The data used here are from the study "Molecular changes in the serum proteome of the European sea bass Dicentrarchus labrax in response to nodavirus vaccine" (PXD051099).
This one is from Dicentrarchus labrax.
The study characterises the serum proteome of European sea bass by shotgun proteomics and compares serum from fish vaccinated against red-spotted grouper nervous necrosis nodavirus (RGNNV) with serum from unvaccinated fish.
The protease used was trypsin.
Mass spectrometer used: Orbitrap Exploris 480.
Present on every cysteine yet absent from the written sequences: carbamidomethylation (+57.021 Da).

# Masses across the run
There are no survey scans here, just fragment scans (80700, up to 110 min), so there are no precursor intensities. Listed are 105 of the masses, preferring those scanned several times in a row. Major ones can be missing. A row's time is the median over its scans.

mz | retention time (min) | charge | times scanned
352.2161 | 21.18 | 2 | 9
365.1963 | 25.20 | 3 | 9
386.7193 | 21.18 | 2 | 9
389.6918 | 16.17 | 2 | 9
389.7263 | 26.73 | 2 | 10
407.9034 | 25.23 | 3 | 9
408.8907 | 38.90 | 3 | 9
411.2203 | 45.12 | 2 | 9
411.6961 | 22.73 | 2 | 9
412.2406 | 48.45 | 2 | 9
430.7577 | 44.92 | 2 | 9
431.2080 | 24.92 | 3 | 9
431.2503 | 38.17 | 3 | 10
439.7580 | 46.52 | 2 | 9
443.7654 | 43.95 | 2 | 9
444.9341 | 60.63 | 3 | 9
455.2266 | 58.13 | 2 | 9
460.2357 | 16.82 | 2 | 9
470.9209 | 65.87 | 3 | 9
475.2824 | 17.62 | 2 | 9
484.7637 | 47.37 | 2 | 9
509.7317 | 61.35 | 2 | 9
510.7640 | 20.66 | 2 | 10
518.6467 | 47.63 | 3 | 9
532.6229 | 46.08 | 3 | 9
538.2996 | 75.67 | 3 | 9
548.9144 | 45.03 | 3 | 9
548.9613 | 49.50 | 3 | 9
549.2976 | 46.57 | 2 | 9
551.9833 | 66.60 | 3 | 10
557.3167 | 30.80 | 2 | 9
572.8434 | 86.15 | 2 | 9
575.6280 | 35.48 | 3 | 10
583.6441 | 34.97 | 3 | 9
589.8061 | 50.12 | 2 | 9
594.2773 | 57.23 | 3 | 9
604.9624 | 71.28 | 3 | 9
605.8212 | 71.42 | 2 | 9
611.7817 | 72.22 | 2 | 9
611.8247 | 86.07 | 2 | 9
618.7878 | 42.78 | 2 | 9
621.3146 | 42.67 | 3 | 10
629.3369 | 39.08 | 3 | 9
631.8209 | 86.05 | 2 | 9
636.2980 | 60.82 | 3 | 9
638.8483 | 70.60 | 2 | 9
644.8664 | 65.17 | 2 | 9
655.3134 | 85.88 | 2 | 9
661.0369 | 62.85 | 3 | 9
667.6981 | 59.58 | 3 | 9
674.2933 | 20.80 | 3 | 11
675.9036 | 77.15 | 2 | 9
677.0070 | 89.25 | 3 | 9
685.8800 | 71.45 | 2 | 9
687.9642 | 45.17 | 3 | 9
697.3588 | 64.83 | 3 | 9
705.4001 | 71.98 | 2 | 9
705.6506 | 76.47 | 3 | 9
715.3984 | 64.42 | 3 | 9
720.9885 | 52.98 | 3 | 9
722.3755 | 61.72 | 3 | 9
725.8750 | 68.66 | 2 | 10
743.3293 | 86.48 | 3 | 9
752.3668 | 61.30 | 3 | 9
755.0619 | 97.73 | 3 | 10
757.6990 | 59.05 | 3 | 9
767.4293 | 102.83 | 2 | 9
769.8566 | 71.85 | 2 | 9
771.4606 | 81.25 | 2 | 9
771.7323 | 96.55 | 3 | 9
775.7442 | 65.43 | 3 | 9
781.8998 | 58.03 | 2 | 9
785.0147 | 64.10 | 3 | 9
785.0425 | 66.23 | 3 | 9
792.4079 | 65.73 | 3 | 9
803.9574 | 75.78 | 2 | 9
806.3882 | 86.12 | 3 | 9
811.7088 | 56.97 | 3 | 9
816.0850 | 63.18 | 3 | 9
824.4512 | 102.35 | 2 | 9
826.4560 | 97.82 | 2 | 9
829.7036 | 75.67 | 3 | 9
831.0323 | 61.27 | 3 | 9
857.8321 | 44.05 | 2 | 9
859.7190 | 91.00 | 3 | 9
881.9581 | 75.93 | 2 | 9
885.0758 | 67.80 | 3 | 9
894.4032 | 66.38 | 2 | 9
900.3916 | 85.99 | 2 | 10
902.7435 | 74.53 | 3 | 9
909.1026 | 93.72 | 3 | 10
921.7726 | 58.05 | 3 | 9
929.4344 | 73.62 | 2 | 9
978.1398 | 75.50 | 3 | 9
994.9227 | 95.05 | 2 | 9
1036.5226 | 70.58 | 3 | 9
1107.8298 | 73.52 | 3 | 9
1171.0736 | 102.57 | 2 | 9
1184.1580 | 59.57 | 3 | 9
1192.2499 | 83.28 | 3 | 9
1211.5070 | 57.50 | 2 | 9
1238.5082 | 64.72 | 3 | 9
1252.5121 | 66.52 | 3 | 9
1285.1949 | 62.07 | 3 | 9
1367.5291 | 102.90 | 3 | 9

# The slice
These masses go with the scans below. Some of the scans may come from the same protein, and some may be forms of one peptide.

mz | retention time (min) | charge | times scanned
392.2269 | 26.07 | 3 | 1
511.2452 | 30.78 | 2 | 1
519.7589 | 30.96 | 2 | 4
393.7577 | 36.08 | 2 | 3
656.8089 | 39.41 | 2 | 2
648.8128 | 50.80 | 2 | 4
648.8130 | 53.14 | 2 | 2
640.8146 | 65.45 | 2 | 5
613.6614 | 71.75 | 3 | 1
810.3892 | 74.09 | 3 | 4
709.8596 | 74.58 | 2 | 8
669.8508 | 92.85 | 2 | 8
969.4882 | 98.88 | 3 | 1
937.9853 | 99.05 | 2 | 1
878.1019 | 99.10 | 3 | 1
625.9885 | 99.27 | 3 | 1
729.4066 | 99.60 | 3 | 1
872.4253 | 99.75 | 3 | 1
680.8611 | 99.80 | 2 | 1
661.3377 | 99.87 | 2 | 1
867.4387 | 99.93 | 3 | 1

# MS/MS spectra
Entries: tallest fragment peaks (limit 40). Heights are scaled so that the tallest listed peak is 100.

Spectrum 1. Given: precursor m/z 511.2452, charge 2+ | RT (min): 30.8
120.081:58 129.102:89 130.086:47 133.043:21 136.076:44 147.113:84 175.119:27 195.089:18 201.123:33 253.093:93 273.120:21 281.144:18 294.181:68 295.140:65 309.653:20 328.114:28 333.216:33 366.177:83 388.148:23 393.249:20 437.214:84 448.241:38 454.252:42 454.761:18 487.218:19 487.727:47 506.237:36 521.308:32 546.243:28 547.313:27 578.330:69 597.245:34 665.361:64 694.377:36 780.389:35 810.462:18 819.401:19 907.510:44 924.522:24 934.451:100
Match: SQ(-nh3)EFVDSVK
Estimated probability: 65%
Source protein: Vitellogenin domain-containing protein (apobb.1, A0A8C4GX89), if the peptide is right
Peak annotations:
120.081 58 immonium F
129.102 89 y1-H2O+
130.086 47 y1-NH3+
133.043 21 n/a
136.076 44 n/a
147.113 84 y1+
175.119 27 n/a
195.089 18 n/a
201.123 33 n/a
253.093 93 n/a
273.120 21 n/a
281.144 18 n/a
294.181 68 n/a
295.140 65 n/a
309.653 20 n/a
328.114 28 b3+
333.216 33 y3+
366.177 83 n/a
388.148 23 internal Q(-nh3)EF
393.249 20 n/a
437.214 84 n/a
448.241 38 y4+
454.252 42 n/a
454.761 18 n/a
487.218 19 internal Q(-nh3)EFV
487.727 47 n/a
506.237 36 n/a
521.308 32 n/a
546.243 28 n/a
547.313 27 y5+
578.330 69 n/a
597.245 34 n/a
665.361 64 n/a
694.377 36 y6+
780.389 35 n/a
810.462 18 n/a
819.401 19 n/a
907.510 44 n/a
924.522 24 n/a
934.451 100 y8+

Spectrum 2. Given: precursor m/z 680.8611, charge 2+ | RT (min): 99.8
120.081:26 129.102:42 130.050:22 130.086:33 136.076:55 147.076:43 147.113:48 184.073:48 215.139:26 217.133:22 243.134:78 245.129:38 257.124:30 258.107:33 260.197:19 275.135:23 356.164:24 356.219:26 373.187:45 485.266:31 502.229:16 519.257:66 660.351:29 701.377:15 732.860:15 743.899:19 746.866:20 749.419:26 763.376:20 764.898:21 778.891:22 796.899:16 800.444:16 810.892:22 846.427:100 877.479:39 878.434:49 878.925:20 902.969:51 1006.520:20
Match: LEIELPFPFQQ
Estimated probability: 99%
Source protein: Vitellogenin domain-containing protein (apobb.1, A0A8C4GX89)
Peak annotations:
120.081 26 immonium F
129.102 42 n/a
130.050 22 y1-NH3+
130.086 33 n/a
136.076 55 n/a
147.076 43 y1+
147.113 48 n/a
184.073 48 n/a
215.139 26 a2+
217.133 22 n/a
243.134 78 b2+
245.129 38 n/a
257.124 30 y2-H2O+
258.107 33 y2-NH3+
260.197 19 n/a
275.135 23 y2+
356.164 24 n/a
356.219 26 b3+
373.187 45 internal PFQ
485.266 31 b4+
502.229 16 y4-NH3+
519.257 66 y4+
660.351 29 n/a
701.377 15 n/a
732.860 15 n/a
743.899 19 n/a
746.866 20 n/a
749.419 26 n/a
763.376 20 y6+
764.898 21 n/a
778.891 22 n/a
796.899 16 n/a
800.444 16 n/a
810.892 22 n/a
846.427 100 n/a
877.479 39 n/a
878.434 49 n/a
878.925 20 n/a
902.969 51 n/a
1006.520 20 n/a

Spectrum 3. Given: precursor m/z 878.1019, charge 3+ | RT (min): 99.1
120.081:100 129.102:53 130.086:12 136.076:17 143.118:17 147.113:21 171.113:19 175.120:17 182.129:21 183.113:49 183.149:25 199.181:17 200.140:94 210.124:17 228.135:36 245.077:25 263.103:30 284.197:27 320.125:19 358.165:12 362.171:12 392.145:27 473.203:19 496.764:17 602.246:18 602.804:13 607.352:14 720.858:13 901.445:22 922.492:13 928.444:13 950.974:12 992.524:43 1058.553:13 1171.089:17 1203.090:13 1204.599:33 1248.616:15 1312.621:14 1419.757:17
Match: QVFDELVDFVKNM(ox)ESLDTM(ox)LVK
Estimated probability: 90%
Source protein: Vitellogenin domain-containing protein (apobb.1, A0A8C4GX89)
Peak annotations:
120.081 100 immonium F
129.102 53 y1-H2O+
130.086 12 y1-NH3+
136.076 17 n/a
143.118 17 n/a
147.113 21 y1+
171.113 19 n/a
175.120 17 n/a
182.129 21 n/a
183.113 49 n/a
183.149 25 n/a
199.181 17 n/a
200.140 94 a2+
210.124 17 b2-H2O+
228.135 36 b2+
245.077 25 internal DE
263.103 30 internal FD
284.197 27 n/a
320.125 19 n/a
358.165 12 n/a
362.171 12 internal VFD
392.145 27 internal FDE
473.203 19 b4-NH3+
496.764 17 n/a
602.246 18 b5-NH3+
602.804 13 n/a
607.352 14 y5+
720.858 13 y12++
901.445 22 y15++
922.492 13 y8+
928.444 13 b8-H2O+
950.974 12 y16++
992.524 43 n/a
1058.553 13 n/a
1171.089 17 y20-CH4SO++
1203.090 13 y20++
1204.599 33 n/a
1248.616 15 y11-CH4SO+
1312.621 14 y11+
1419.757 17 n/a

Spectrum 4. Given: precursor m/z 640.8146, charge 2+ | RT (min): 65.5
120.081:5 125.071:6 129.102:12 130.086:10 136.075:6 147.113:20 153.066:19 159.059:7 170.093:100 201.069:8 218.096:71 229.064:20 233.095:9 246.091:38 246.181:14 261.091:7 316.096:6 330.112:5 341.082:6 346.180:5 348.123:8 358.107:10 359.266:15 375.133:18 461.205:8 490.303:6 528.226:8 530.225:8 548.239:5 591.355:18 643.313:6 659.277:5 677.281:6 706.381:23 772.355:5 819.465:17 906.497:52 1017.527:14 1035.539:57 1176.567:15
Match: NMESLDTMLVK
Estimated probability: 99%
Source protein: Vitellogenin domain-containing protein (apobb.1, A0A8C4GX89)
Peak annotations:
120.081 5 n/a
125.071 6 n/a
129.102 12 y1-H2O+
130.086 10 y1-NH3+
136.075 6 n/a
147.113 20 y1+
153.066 19 n/a
159.059 7 n/a
170.093 100 n/a
201.069 8 n/a
218.096 71 a2+
229.064 20 b2-NH3+
233.095 9 internal TM
246.091 38 b2+
246.181 14 y2+
261.091 7 internal ME
316.096 6 n/a
330.112 5 internal MES-H2O
341.082 6 n/a
346.180 5 internal TML
348.123 8 internal MES
358.107 10 b3-NH3+
359.266 15 y3+
375.133 18 b3+
461.205 8 internal MESL
490.303 6 y4+
528.226 8 n/a
530.225 8 n/a
548.239 5 n/a
591.355 18 y5+
643.313 6 n/a
659.277 5 n/a
677.281 6 n/a
706.381 23 y6+
772.355 5 n/a
819.465 17 y7+
906.497 52 y8+
1017.527 14 y9-H2O+
1035.539 57 y9+
1176.567 15 n/a

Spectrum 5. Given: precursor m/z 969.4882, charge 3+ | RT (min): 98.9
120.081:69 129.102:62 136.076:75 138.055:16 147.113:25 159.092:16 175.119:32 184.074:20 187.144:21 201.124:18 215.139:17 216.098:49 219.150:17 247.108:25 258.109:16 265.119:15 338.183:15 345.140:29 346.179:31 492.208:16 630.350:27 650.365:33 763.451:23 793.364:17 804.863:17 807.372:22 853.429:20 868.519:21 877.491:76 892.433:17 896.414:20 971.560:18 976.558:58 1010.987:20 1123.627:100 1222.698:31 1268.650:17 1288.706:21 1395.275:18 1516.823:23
Match: SQEFVDSVKSDYLDAVFVNINVVYR
Estimated probability: 99%
Source protein: Vitellogenin domain-containing protein (apobb.1, A0A8C4GX89)
Peak annotations:
120.081 69 immonium F
129.102 62 n/a
136.076 75 immonium Y
138.055 16 n/a
147.113 25 n/a
159.092 16 n/a
175.119 32 y1+
184.074 20 n/a
187.144 21 n/a
201.124 18 n/a
215.139 17 n/a
216.098 49 b2+
219.150 17 n/a
247.108 25 n/a
258.109 16 internal QE
265.119 15 n/a
338.183 15 y2+
345.140 29 b3+
346.179 31 n/a
492.208 16 b4+
630.350 27 n/a
650.365 33 y5+
763.451 23 y6+
793.364 17 n/a
804.863 17 n/a
807.372 22 b14++
853.429 20 n/a
868.519 21 n/a
877.491 76 y7+
892.433 17 b16++
896.414 20 n/a
971.560 18 n/a
976.558 58 y8+
1010.987 20 n/a
1123.627 100 y9+
1222.698 31 y10+
1268.650 17 n/a
1288.706 21 n/a
1395.275 18 n/a
1516.823 23 n/a

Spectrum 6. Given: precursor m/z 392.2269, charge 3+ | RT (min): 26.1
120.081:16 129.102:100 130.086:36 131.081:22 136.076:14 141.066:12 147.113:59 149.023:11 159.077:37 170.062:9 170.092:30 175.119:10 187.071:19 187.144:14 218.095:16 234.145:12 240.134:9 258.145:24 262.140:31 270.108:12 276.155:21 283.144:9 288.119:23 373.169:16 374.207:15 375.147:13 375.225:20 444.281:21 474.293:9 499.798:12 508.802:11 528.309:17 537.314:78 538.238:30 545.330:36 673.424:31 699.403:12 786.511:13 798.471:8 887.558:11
Match: TGETLKAVVEK
Estimated probability: 99%
Source protein: Vitellogenin domain-containing protein (apobb.1, A0A8C4GX89)
Peak annotations:
120.081 16 n/a
129.102 100 y1-H2O+
130.086 36 y1-NH3+
131.081 22 a2+
136.076 14 n/a
141.066 12 b2-H2O+
147.113 59 y1+
149.023 11 n/a
159.077 37 b2+
170.062 9 n/a
170.092 30 n/a
175.119 10 n/a
187.071 19 internal GE
187.144 14 n/a
218.095 16 n/a
234.145 12 n/a
240.134 9 n/a
258.145 24 y2-H2O+
262.140 31 n/a
270.108 12 b3-H2O+
276.155 21 y2+
283.144 9 n/a
288.119 23 b3+
373.169 16 n/a
374.207 15 n/a
375.147 13 n/a
375.225 20 y3+
444.281 21 y8++
474.293 9 y4+
499.798 12 y9-H2O++
508.802 11 y9++
528.309 17 y5-NH3+
537.314 78 y10++
538.238 30 n/a
545.330 36 y5+
673.424 31 y6+
699.403 12 n/a
786.511 13 y7+
798.471 8 n/a
887.558 11 y8+

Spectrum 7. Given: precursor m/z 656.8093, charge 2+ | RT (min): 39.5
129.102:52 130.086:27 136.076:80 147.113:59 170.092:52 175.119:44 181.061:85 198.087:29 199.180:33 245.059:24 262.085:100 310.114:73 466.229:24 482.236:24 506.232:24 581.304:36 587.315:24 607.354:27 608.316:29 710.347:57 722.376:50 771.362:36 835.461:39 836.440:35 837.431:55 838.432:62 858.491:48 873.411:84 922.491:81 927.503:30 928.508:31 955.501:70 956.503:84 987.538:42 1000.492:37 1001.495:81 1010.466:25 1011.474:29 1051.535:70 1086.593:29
Compared with scan 3, the neutral mass is about 1319.68 Da lighter. The peaks in common include that scan's y1+, y5+ and y8+.
Match: NM(ox)ESLDTM(ox)LVK
Estimated probability: 99%
Source protein: Vitellogenin domain-containing protein (apobb.1, A0A8C4GX89)
Peak annotations:
129.102 52 y1-H2O+
130.086 27 y1-NH3+
136.076 80 n/a
147.113 59 y1+
170.092 52 n/a
175.119 44 n/a
181.061 85 n/a
198.087 29 b2-CH4SO+
199.180 33 n/a
245.059 24 b2-NH3+
262.085 100 b2+
310.114 73 n/a
466.229 24 n/a
482.236 24 n/a
506.232 24 n/a
581.304 36 n/a
587.315 24 n/a
607.354 27 y5+
608.316 29 n/a
710.347 57 n/a
722.376 50 y6+
771.362 36 n/a
835.461 39 y7+
836.440 35 n/a
837.431 55 n/a
838.432 62 n/a
858.491 48 y8-CH4SO+
873.411 84 n/a
922.491 81 y8+
927.503 30 n/a
928.508 31 n/a
955.501 70 n/a
956.503 84 n/a
987.538 42 y9-CH4SO+
1000.492 37 n/a
1001.495 81 n/a
1010.466 25 n/a
1011.474 29 n/a
1051.535 70 y9+
1086.593 29 n/a
Looks chimeric with: RPPEQYIAHYEVSYGR/3 at m/z 655.66, with 175.119 [y1+], 482.236 [y4+], 581.304 [y5+], 608.316 [b5+], 710.347 [y6+], 873.411 [y7+], 955.501 [b8+], 1010.466 [y8+]

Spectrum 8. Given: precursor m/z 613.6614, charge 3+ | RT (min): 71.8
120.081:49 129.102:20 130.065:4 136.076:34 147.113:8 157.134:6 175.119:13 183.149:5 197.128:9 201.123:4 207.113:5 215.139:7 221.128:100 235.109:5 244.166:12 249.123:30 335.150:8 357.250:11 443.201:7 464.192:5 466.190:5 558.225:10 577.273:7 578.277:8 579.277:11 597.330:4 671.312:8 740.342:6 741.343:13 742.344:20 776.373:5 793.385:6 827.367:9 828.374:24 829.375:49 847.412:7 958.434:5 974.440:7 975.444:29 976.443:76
Match: unassigned

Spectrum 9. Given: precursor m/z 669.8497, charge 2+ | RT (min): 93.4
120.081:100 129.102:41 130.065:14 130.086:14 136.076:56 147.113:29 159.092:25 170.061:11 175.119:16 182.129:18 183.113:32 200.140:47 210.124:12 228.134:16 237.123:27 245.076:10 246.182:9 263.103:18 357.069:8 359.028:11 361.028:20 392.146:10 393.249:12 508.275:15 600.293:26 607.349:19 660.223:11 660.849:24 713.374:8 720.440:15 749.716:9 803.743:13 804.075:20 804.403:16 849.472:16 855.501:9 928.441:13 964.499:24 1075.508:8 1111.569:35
Match: QVFDELVDFVK
Estimated probability: 99%
Source protein: Vitellogenin domain-containing protein (apobb.1, A0A8C4GX89)
Peak annotations:
120.081 100 immonium F
129.102 41 y1-H2O+
130.065 14 n/a
130.086 14 y1-NH3+
136.076 56 n/a
147.113 29 y1+
159.092 25 n/a
170.061 11 n/a
175.119 16 n/a
182.129 18 n/a
183.113 32 n/a
200.140 47 a2+
210.124 12 b2-H2O+
228.134 16 b2+
237.123 27 n/a
245.076 10 internal DE
246.182 9 y2+
263.103 18 internal FD
357.069 8 n/a
359.028 11 n/a
361.028 20 n/a
392.146 10 internal FDE
393.249 12 y3+
508.275 15 y4+
600.293 26 n/a
607.349 19 y5+
660.223 11 n/a
660.849 24 precursor-H2O++
713.374 8 n/a
720.440 15 n/a
749.716 9 n/a
803.743 13 n/a
804.075 20 n/a
804.403 16 n/a
849.472 16 y7+
855.501 9 n/a
928.441 13 b8-H2O+
964.499 24 y8+
1075.508 8 b9-H2O+
1111.569 35 y9+

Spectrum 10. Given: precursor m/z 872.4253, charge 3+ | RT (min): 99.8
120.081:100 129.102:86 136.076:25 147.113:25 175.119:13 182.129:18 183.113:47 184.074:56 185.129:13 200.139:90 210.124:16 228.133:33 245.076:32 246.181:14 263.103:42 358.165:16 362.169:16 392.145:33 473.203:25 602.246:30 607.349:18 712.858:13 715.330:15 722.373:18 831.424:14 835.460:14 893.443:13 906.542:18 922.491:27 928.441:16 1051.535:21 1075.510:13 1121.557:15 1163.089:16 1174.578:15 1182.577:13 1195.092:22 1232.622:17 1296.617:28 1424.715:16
Against scan 3, this peptide measures about 17.03 Da lighter. Recurring here: that scan's y1+, y5+ and y8+.
Match: (pyro)-QVFDELVDFVKNM(ox)ESLDTM(ox)LVK
Estimated probability: 90%
Source protein: Vitellogenin domain-containing protein (apobb.1, A0A8C4GX89)
Peak annotations:
120.081 100 immonium F
129.102 86 y1-H2O+
136.076 25 n/a
147.113 25 y1+
175.119 13 n/a
182.129 18 n/a
183.113 47 a2+
184.074 56 n/a
185.129 13 n/a
200.139 90 n/a
210.124 16 n/a
228.133 33 n/a
245.076 32 n/a
246.181 14 y2+
263.103 42 n/a
358.165 16 n/a
362.169 16 internal VFD
392.145 33 internal FDE
473.203 25 b4+
602.246 30 b5+
607.349 18 y5+
712.858 13 n/a
715.330 15 b6+
722.373 18 y6+
831.424 14 n/a
835.460 14 y7+
893.443 13 n/a
906.542 18 n/a
922.491 27 y8+
928.441 16 n/a
1051.535 21 y9+
1075.510 13 n/a
1121.557 15 n/a
1163.089 16 n/a
1174.578 15 n/a
1182.577 13 n/a
1195.092 22 n/a
1232.622 17 n/a
1296.617 28 n/a
1424.715 16 n/a

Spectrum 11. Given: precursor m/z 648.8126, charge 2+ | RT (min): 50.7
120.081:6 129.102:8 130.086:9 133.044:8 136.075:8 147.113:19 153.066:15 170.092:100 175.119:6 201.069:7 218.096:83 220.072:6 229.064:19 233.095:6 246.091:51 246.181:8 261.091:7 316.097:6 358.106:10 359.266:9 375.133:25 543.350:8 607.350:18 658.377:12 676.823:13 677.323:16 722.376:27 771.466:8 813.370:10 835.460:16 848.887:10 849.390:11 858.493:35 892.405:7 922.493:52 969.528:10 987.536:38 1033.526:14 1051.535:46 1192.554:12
Compared with scan 7, the neutral mass is about 15.99 Da lighter. Shared peaks include that scan's y1+, y5+, y6+, y7+, y8+ and y9+. Moved by the same mass: that scan's b2+ to 246.091.
Match: NMESLDTM(ox)LVK
Estimated probability: 99%
Source protein: Vitellogenin domain-containing protein (apobb.1, A0A8C4GX89)
Peak annotations:
120.081 6 n/a
129.102 8 y1-H2O+
130.086 9 y1-NH3+
133.044 8 n/a
136.075 8 n/a
147.113 19 y1+
153.066 15 n/a
170.092 100 n/a
175.119 6 n/a
201.069 7 n/a
218.096 83 a2+
220.072 6 n/a
229.064 19 b2-NH3+
233.095 6 internal ME-CO
246.091 51 b2+
246.181 8 y2+
261.091 7 internal ME
316.097 6 n/a
358.106 10 b3-NH3+
359.266 9 y3+
375.133 25 b3+
543.350 8 y5-CH4SO+
607.350 18 y5+
658.377 12 y6-CH4SO+
676.823 13 n/a
677.323 16 n/a
722.376 27 y6+
771.466 8 y7-CH4SO+
813.370 10 n/a
835.460 16 y7+
848.887 10 n/a
849.390 11 n/a
858.493 35 y8-CH4SO+
892.405 7 n/a
922.493 52 y8+
969.528 10 n/a
987.536 38 y9-CH4SO+
1033.526 14 y9-H2O+
1051.535 46 y9+
1192.554 12 n/a

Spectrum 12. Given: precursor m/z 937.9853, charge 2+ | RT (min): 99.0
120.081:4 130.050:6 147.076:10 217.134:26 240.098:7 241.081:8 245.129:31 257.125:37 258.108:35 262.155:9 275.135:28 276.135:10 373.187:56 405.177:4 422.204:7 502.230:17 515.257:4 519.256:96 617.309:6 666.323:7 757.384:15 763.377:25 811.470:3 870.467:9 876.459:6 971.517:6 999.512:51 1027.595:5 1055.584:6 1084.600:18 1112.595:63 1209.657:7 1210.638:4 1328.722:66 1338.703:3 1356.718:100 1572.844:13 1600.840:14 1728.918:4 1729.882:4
Compared with scan 2, the neutral mass is about 514.25 Da heavier. Recurring here: that scan's y1+, y2+, y4+ and y6+. Moved by the same mass: that scan's b2+ to 757.384 (b7+ here), b3+ to 870.467 (b8+ here), b4+ to 999.512 (b9+ here).
Match: VSDGRLEIELPFPFQQ
Estimated probability: 99%
Source protein: Vitellogenin domain-containing protein (apobb.1, A0A8C4GX89)
Peak annotations:
120.081 4 immonium F
130.050 6 y1-NH3+
147.076 10 y1+
217.134 26 internal PF-CO
240.098 7 n/a
241.081 8 n/a
245.129 31 internal PF
257.125 37 y2-H2O+
258.108 35 y2-NH3+
262.155 9 n/a
275.135 28 y2+
276.135 10 internal FQ
373.187 56 internal PFQ
405.177 4 y3-NH3+
422.204 7 y3+
502.230 17 y4-NH3+
515.257 4 b5+
519.256 96 y4+
617.309 6 internal PFPFQ
666.323 7 y5+
757.384 15 b7+
763.377 25 y6+
811.470 3 n/a
870.467 9 b8+
876.459 6 y7+
971.517 6 a9+
999.512 51 b9+
1027.595 5 n/a
1055.584 6 n/a
1084.600 18 a10+
1112.595 63 b10+
1209.657 7 b11+
1210.638 4 n/a
1328.722 66 a12+
1338.703 3 b12-H2O+
1356.718 100 b12+
1572.844 13 a14+
1600.840 14 b14+
1728.918 4 n/a
1729.882 4 n/a

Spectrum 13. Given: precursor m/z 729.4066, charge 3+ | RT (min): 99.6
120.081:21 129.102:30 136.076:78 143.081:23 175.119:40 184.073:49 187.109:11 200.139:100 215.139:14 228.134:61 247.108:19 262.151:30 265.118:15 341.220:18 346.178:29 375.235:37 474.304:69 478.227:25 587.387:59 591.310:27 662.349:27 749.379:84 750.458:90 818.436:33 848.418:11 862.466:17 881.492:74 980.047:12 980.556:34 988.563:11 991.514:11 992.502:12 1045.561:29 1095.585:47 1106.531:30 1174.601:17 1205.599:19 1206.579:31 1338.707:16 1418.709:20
Match: NIITVVKNVVDEISALSSER
Estimated probability: 99%
Source protein: Vitellogenin domain-containing protein (apobb.1, A0A8C4GX89)
Peak annotations:
120.081 21 n/a
129.102 30 n/a
136.076 78 n/a
143.081 23 n/a
175.119 40 y1+
184.073 49 n/a
187.109 11 n/a
200.139 100 a2+
215.139 14 n/a
228.134 61 b2+
247.108 19 n/a
262.151 30 n/a
265.118 15 n/a
341.220 18 b3+
346.178 29 n/a
375.235 37 n/a
474.304 69 n/a
478.227 25 y4+
587.387 59 n/a
591.310 27 y5+
662.349 27 y6+
749.379 84 y7+
750.458 90 n/a
818.436 33 n/a
848.418 11 n/a
862.466 17 y8+
881.492 74 n/a
980.047 12 y18++
980.556 34 n/a
988.563 11 n/a
991.514 11 y9+
992.502 12 n/a
1045.561 29 n/a
1095.585 47 n/a
1106.531 30 y10+
1174.601 17 n/a
1205.599 19 y11+
1206.579 31 n/a
1338.707 16 n/a
1418.709 20 y13+

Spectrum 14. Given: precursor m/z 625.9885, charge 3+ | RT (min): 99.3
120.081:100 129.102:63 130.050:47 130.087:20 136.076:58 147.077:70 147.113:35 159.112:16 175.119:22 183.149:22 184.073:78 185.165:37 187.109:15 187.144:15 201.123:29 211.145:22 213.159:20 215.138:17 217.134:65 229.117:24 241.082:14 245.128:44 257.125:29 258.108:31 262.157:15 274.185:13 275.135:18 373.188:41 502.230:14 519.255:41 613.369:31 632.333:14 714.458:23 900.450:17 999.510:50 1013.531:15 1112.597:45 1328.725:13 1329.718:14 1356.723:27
Match: VSDGRLEIELPFPFQQ with an M+1 precursor
Estimated probability: 90%
Source protein: Vitellogenin domain-containing protein (apobb.1, A0A8C4GX89)
Peak annotations:
120.081 100 immonium F
129.102 63 n/a
130.050 47 y1-NH3+
130.087 20 n/a
136.076 58 n/a
147.077 70 y1+
147.113 35 n/a
159.112 16 a2+
175.119 22 n/a
183.149 22 n/a
184.073 78 n/a
185.165 37 n/a
187.109 15 b2+
187.144 15 n/a
201.123 29 n/a
211.145 22 n/a
213.159 20 n/a
215.138 17 n/a
217.134 65 n/a
229.117 24 n/a
241.082 14 n/a
245.128 44 n/a
257.125 29 y2-H2O+
258.108 31 y2-NH3+
262.157 15 n/a
274.185 13 n/a
275.135 18 y2+
373.188 41 internal PFQ
502.230 14 y4-NH3+
519.255 41 y4+
613.369 31 n/a
632.333 14 n/a
714.458 23 n/a
900.450 17 n/a
999.510 50 b9+
1013.531 15 n/a
1112.597 45 b10+
1328.725 13 a12+
1329.718 14 a12+ iso1
1356.723 27 b12+

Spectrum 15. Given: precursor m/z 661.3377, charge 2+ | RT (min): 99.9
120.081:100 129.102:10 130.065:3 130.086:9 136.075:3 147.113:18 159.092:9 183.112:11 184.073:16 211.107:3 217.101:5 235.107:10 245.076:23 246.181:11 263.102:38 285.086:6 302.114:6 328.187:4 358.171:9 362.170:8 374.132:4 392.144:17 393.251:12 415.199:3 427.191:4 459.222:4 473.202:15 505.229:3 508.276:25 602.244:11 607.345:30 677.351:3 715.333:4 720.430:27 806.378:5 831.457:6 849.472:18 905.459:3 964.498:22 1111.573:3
Compared with scan 9, the neutral mass is about 17.02 Da lighter. Shared peaks include scan 9's y1+, y2+, y3+, y4+, y5+, y7+, y8+ and y9+. Moved by the same mass: scan 9's b2+ to 211.107.
Match: (pyro)-QVFDELVDFVK
Estimated probability: 99%
Source protein: Vitellogenin domain-containing protein (apobb.1, A0A8C4GX89)
Peak annotations:
120.081 100 immonium F
129.102 10 y1-H2O+
130.065 3 n/a
130.086 9 y1-NH3+
136.075 3 n/a
147.113 18 y1+
159.092 9 n/a
183.112 11 a2+
184.073 16 n/a
211.107 3 b2+
217.101 5 n/a
235.107 10 internal FD-CO
245.076 23 internal DE
246.181 11 y2+
263.102 38 internal FD
285.086 6 n/a
302.114 6 n/a
328.187 4 internal LVD
358.171 9 n/a
362.170 8 internal VFD
374.132 4 internal FDE-H2O
392.144 17 internal FDE
393.251 12 y3+
415.199 3 n/a
427.191 4 n/a
459.222 4 n/a
473.202 15 b4+
505.229 3 internal FDEL
508.276 25 y4+
602.244 11 b5+
607.345 30 y5+
677.351 3 n/a
715.333 4 b6+
720.430 27 y6+
806.378 5 n/a
831.457 6 y7-H2O+
849.472 18 y7+
905.459 3 n/a
964.498 22 y8+
1111.573 3 y9+

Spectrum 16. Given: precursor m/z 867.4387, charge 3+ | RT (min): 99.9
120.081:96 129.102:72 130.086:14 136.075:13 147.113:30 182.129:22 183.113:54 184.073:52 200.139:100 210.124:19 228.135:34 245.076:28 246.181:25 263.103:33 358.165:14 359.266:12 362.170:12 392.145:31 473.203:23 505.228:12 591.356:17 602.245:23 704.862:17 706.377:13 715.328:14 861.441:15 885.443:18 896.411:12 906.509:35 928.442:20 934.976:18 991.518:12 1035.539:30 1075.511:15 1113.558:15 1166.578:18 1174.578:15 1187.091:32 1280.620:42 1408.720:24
Against scan 3, the neutral mass is about 31.99 Da lighter. Shared peaks include scan 3's b2+ and y1+. Shifted by that mass, divided by the ion's charge: scan 3's y11+ to 1280.620, y12++ to 704.862, y15++ to 885.443, y16++ to 934.976, y20++ to 1187.091.
Match: QVFDELVDFVKNMESLDTMLVK
Estimated probability: 99%
Source protein: Vitellogenin domain-containing protein (apobb.1, A0A8C4GX89)
Peak annotations:
120.081 96 immonium F
129.102 72 y1-H2O+
130.086 14 y1-NH3+
136.075 13 n/a
147.113 30 y1+
182.129 22 n/a
183.113 54 n/a
184.073 52 n/a
200.139 100 a2+
210.124 19 b2-H2O+
228.135 34 b2+
245.076 28 internal DE
246.181 25 y2+
263.103 33 internal FD
358.165 14 n/a
359.266 12 y3+
362.170 12 internal VFD
392.145 31 internal FDE
473.203 23 b4-NH3+
505.228 12 internal FDEL
591.356 17 y5+
602.245 23 b5-NH3+
704.862 17 y12++
706.377 13 y6+
715.328 14 b6-NH3+
861.441 15 precursor-H2O+++
885.443 18 y15++
896.411 12 n/a
906.509 35 n/a
928.442 20 b8-H2O+
934.976 18 y16++
991.518 12 y17++
1035.539 30 y9+
1075.511 15 b9-H2O+
1113.558 15 y19++
1166.578 18 y10+
1174.578 15 b10-H2O+
1187.091 32 y20++
1280.620 42 y11+
1408.720 24 y12+

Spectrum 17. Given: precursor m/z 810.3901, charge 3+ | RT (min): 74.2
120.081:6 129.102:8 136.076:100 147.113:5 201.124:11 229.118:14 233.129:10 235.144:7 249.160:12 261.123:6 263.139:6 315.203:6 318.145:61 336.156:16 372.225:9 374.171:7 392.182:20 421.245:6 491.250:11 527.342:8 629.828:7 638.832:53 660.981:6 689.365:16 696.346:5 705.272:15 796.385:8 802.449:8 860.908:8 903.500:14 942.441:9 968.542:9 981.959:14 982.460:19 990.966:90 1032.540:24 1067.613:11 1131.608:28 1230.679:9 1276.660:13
Match: none found

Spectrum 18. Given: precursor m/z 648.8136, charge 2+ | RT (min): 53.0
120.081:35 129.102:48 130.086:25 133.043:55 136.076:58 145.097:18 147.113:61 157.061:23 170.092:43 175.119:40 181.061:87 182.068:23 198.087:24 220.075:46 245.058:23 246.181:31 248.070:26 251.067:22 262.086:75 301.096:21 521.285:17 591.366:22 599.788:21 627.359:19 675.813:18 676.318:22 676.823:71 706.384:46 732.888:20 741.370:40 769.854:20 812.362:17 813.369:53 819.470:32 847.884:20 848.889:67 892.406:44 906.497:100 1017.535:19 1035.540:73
Relative to scan 7, this peptide measures about 15.99 Da lighter. Recurring here: that scan's b2+ and y1+. Shifted by that mass: that scan's y6+ to 706.384, y7+ to 819.470, y8+ to 906.497, y9+ to 1035.540.
Match: NM(ox)ESLDTMLVK
Estimated probability: 99%
Source protein: Vitellogenin domain-containing protein (apobb.1, A0A8C4GX89)
Peak annotations:
120.081 35 n/a
129.102 48 y1-H2O+
130.086 25 y1-NH3+
133.043 55 n/a
136.076 58 n/a
145.097 18 n/a
147.113 61 y1+
157.061 23 n/a
170.092 43 n/a
175.119 40 n/a
181.061 87 n/a
182.068 23 n/a
198.087 24 b2-CH4SO+
220.075 46 n/a
245.058 23 b2-NH3+
246.181 31 y2+
248.070 26 n/a
251.067 22 n/a
262.086 75 b2+
301.096 21 n/a
521.285 17 n/a
591.366 22 n/a
599.788 21 n/a
627.359 19 n/a
675.813 18 n/a
676.318 22 n/a
676.823 71 n/a
706.384 46 y6+
732.888 20 n/a
741.370 40 n/a
769.854 20 n/a
812.362 17 n/a
813.369 53 n/a
819.470 32 y7+
847.884 20 n/a
848.889 67 n/a
892.406 44 n/a
906.497 100 y8+
1017.535 19 y9-H2O+
1035.540 73 y9+

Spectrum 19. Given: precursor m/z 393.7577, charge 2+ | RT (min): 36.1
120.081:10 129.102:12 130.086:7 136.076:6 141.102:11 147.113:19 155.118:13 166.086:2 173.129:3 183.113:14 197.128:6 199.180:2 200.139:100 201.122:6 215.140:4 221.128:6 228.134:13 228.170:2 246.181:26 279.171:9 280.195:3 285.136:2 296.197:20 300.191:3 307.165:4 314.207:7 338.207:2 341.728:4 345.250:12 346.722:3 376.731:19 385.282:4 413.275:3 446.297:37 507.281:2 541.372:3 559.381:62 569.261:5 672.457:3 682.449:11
Match: NIITVVK
Estimated probability: 99%
Source protein: Vitellogenin domain-containing protein (apobb.1, A0A8C4GX89)
Peak annotations:
120.081 10 n/a
129.102 12 y1-H2O+
130.086 7 y1-NH3+
136.076 6 n/a
141.102 11 n/a
147.113 19 y1+
155.118 13 n/a
166.086 2 n/a
173.129 3 internal TV-CO
183.113 14 internal TV-H2O
197.128 6 n/a
199.180 2 n/a
200.139 100 a2+
201.122 6 internal TV
215.140 4 y4-NH3++
221.128 6 n/a
228.134 13 b2+
228.170 2 y2-H2O+
246.181 26 y2+
279.171 9 n/a
280.195 3 y5++
285.136 2 n/a
296.197 20 internal ITV-H2O
300.191 3 internal TVV
307.165 4 n/a
314.207 7 internal ITV
338.207 2 n/a
341.728 4 n/a
345.250 12 y3+
346.722 3 n/a
376.731 19 n/a
385.282 4 n/a
413.275 3 internal ITVV
446.297 37 y4+
507.281 2 n/a
541.372 3 y5-H2O+
559.381 62 y5+
569.261 5 n/a
672.457 3 n/a
682.449 11 n/a

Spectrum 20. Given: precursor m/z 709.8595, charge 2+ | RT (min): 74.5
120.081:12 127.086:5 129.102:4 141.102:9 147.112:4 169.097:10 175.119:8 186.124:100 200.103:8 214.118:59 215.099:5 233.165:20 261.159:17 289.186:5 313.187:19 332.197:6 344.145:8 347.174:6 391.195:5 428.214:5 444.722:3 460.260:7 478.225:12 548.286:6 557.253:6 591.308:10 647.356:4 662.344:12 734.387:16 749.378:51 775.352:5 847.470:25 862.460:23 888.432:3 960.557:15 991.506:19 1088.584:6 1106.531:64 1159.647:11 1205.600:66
Compared with scan 13, the neutral mass is about 767.49 Da lighter. Shared peaks include that scan's y4+, y5+, y6+, y7+, y8+, y9+, y10+ and y11+.
Match: NVVDEISALSSER
Estimated probability: 99%
Source protein: Vitellogenin domain-containing protein (apobb.1, A0A8C4GX89)
Peak annotations:
120.081 12 n/a
127.086 5 n/a
129.102 4 n/a
141.102 9 n/a
147.112 4 n/a
169.097 10 n/a
175.119 8 y1+
186.124 100 a2+
200.103 8 n/a
214.118 59 b2+
215.099 5 n/a
233.165 20 n/a
261.159 17 n/a
289.186 5 n/a
313.187 19 b3+
332.197 6 n/a
344.145 8 internal VDE
347.174 6 n/a
391.195 5 y3+
428.214 5 b4+
444.722 3 n/a
460.260 7 n/a
478.225 12 y4+
548.286 6 n/a
557.253 6 b5+
591.308 10 y5+
647.356 4 n/a
662.344 12 y6+
734.387 16 n/a
749.378 51 y7+
775.352 5 n/a
847.470 25 n/a
862.460 23 y8+
888.432 3 n/a
960.557 15 n/a
991.506 19 y9+
1088.584 6 n/a
1106.531 64 y10+
1159.647 11 n/a
1205.600 66 y11+
Looks chimeric with: IFAQIISVCVAAK/2 at m/z 710.40, with 147.112 [y1+], 261.159 [b2+], 289.186 [y3+], 332.197 [b3+], 548.286 [y5+], 647.356 [y6+], 734.387 [y7+], 847.470 [y8+], 960.557 [y9+], 1159.647 [y11+]

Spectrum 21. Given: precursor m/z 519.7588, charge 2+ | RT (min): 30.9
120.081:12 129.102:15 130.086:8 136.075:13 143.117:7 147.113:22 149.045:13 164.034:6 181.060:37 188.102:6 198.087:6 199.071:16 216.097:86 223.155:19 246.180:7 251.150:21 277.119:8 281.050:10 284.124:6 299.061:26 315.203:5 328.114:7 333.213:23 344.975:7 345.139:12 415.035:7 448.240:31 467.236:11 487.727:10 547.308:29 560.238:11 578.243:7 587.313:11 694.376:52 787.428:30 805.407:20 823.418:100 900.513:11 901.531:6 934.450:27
Match: SQEFVDSVK
Estimated probability: 99%
Source protein: Vitellogenin domain-containing protein (apobb.1, A0A8C4GX89)
Peak annotations:
120.081 12 immonium F
129.102 15 y1-H2O+
130.086 8 y1-NH3+
136.075 13 n/a
143.117 7 n/a
147.113 22 y1+
149.045 13 n/a
164.034 6 n/a
181.060 37 n/a
188.102 6 a2+
198.087 6 b2-H2O+
199.071 16 b2-NH3+
216.097 86 b2+
223.155 19 n/a
246.180 7 y2+
251.150 21 n/a
277.119 8 internal EF
281.050 10 n/a
284.124 6 n/a
299.061 26 n/a
315.203 5 y3-H2O+
328.114 7 b3-NH3+
333.213 23 y3+
344.975 7 n/a
345.139 12 b3+
415.035 7 n/a
448.240 31 y4+
467.236 11 y8-H2O++
487.727 10 n/a
547.308 29 y5+
560.238 11 n/a
578.243 7 n/a
587.313 11 n/a
694.376 52 y6+
787.428 30 n/a
805.407 20 y7-H2O+
823.418 100 y7+
900.513 11 n/a
901.531 6 n/a
934.450 27 y8-NH3+

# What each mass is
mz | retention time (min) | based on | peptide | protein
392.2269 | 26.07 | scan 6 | TGETLKAVVEK | apobb.1
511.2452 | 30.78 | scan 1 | SQ(-nh3)EFVDSVK (uncertain) | apobb.1, if the peptide is right
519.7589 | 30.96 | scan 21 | SQEFVDSVK | apobb.1
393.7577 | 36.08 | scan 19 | NIITVVK | apobb.1
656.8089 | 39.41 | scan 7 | NM(ox)ESLDTM(ox)LVK | apobb.1
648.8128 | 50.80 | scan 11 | NMESLDTM(ox)LVK | apobb.1
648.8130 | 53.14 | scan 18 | NM(ox)ESLDTMLVK | apobb.1
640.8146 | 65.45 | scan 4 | NMESLDTMLVK | apobb.1
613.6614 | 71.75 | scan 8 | unknown | -
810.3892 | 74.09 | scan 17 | unknown | -
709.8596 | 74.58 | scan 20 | NVVDEISALSSER | apobb.1
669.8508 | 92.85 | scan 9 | QVFDELVDFVK | apobb.1
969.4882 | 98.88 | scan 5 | SQEFVDSVKSDYLDAVFVNINVVYR | apobb.1
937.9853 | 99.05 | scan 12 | VSDGRLEIELPFPFQQ | apobb.1
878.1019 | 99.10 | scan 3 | QVFDELVDFVKNM(ox)ESLDTM(ox)LVK | apobb.1
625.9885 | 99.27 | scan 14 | VSDGRLEIELPFPFQQ with an M+1 precursor | apobb.1
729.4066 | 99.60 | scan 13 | NIITVVKNVVDEISALSSER | apobb.1
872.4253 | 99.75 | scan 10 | (pyro)-QVFDELVDFVKNM(ox)ESLDTM(ox)LVK | apobb.1
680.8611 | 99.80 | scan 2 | LEIELPFPFQQ | apobb.1
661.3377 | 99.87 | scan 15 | (pyro)-QVFDELVDFVK | apobb.1
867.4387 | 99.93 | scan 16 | QVFDELVDFVKNMESLDTMLVK | apobb.1

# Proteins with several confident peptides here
- Scans 2, 3, 4, 5, 6, 7, 9, 10, 11, 12, 13, 14, 15, 16, 18, 19, 20 and 21: 11 peptides of Vitellogenin domain-containing protein (apobb.1, A0A8C4GX89). These scans cover residues 3675-3752 and 3792-3807 of its 3807 residues. Scan 1 may belong here too.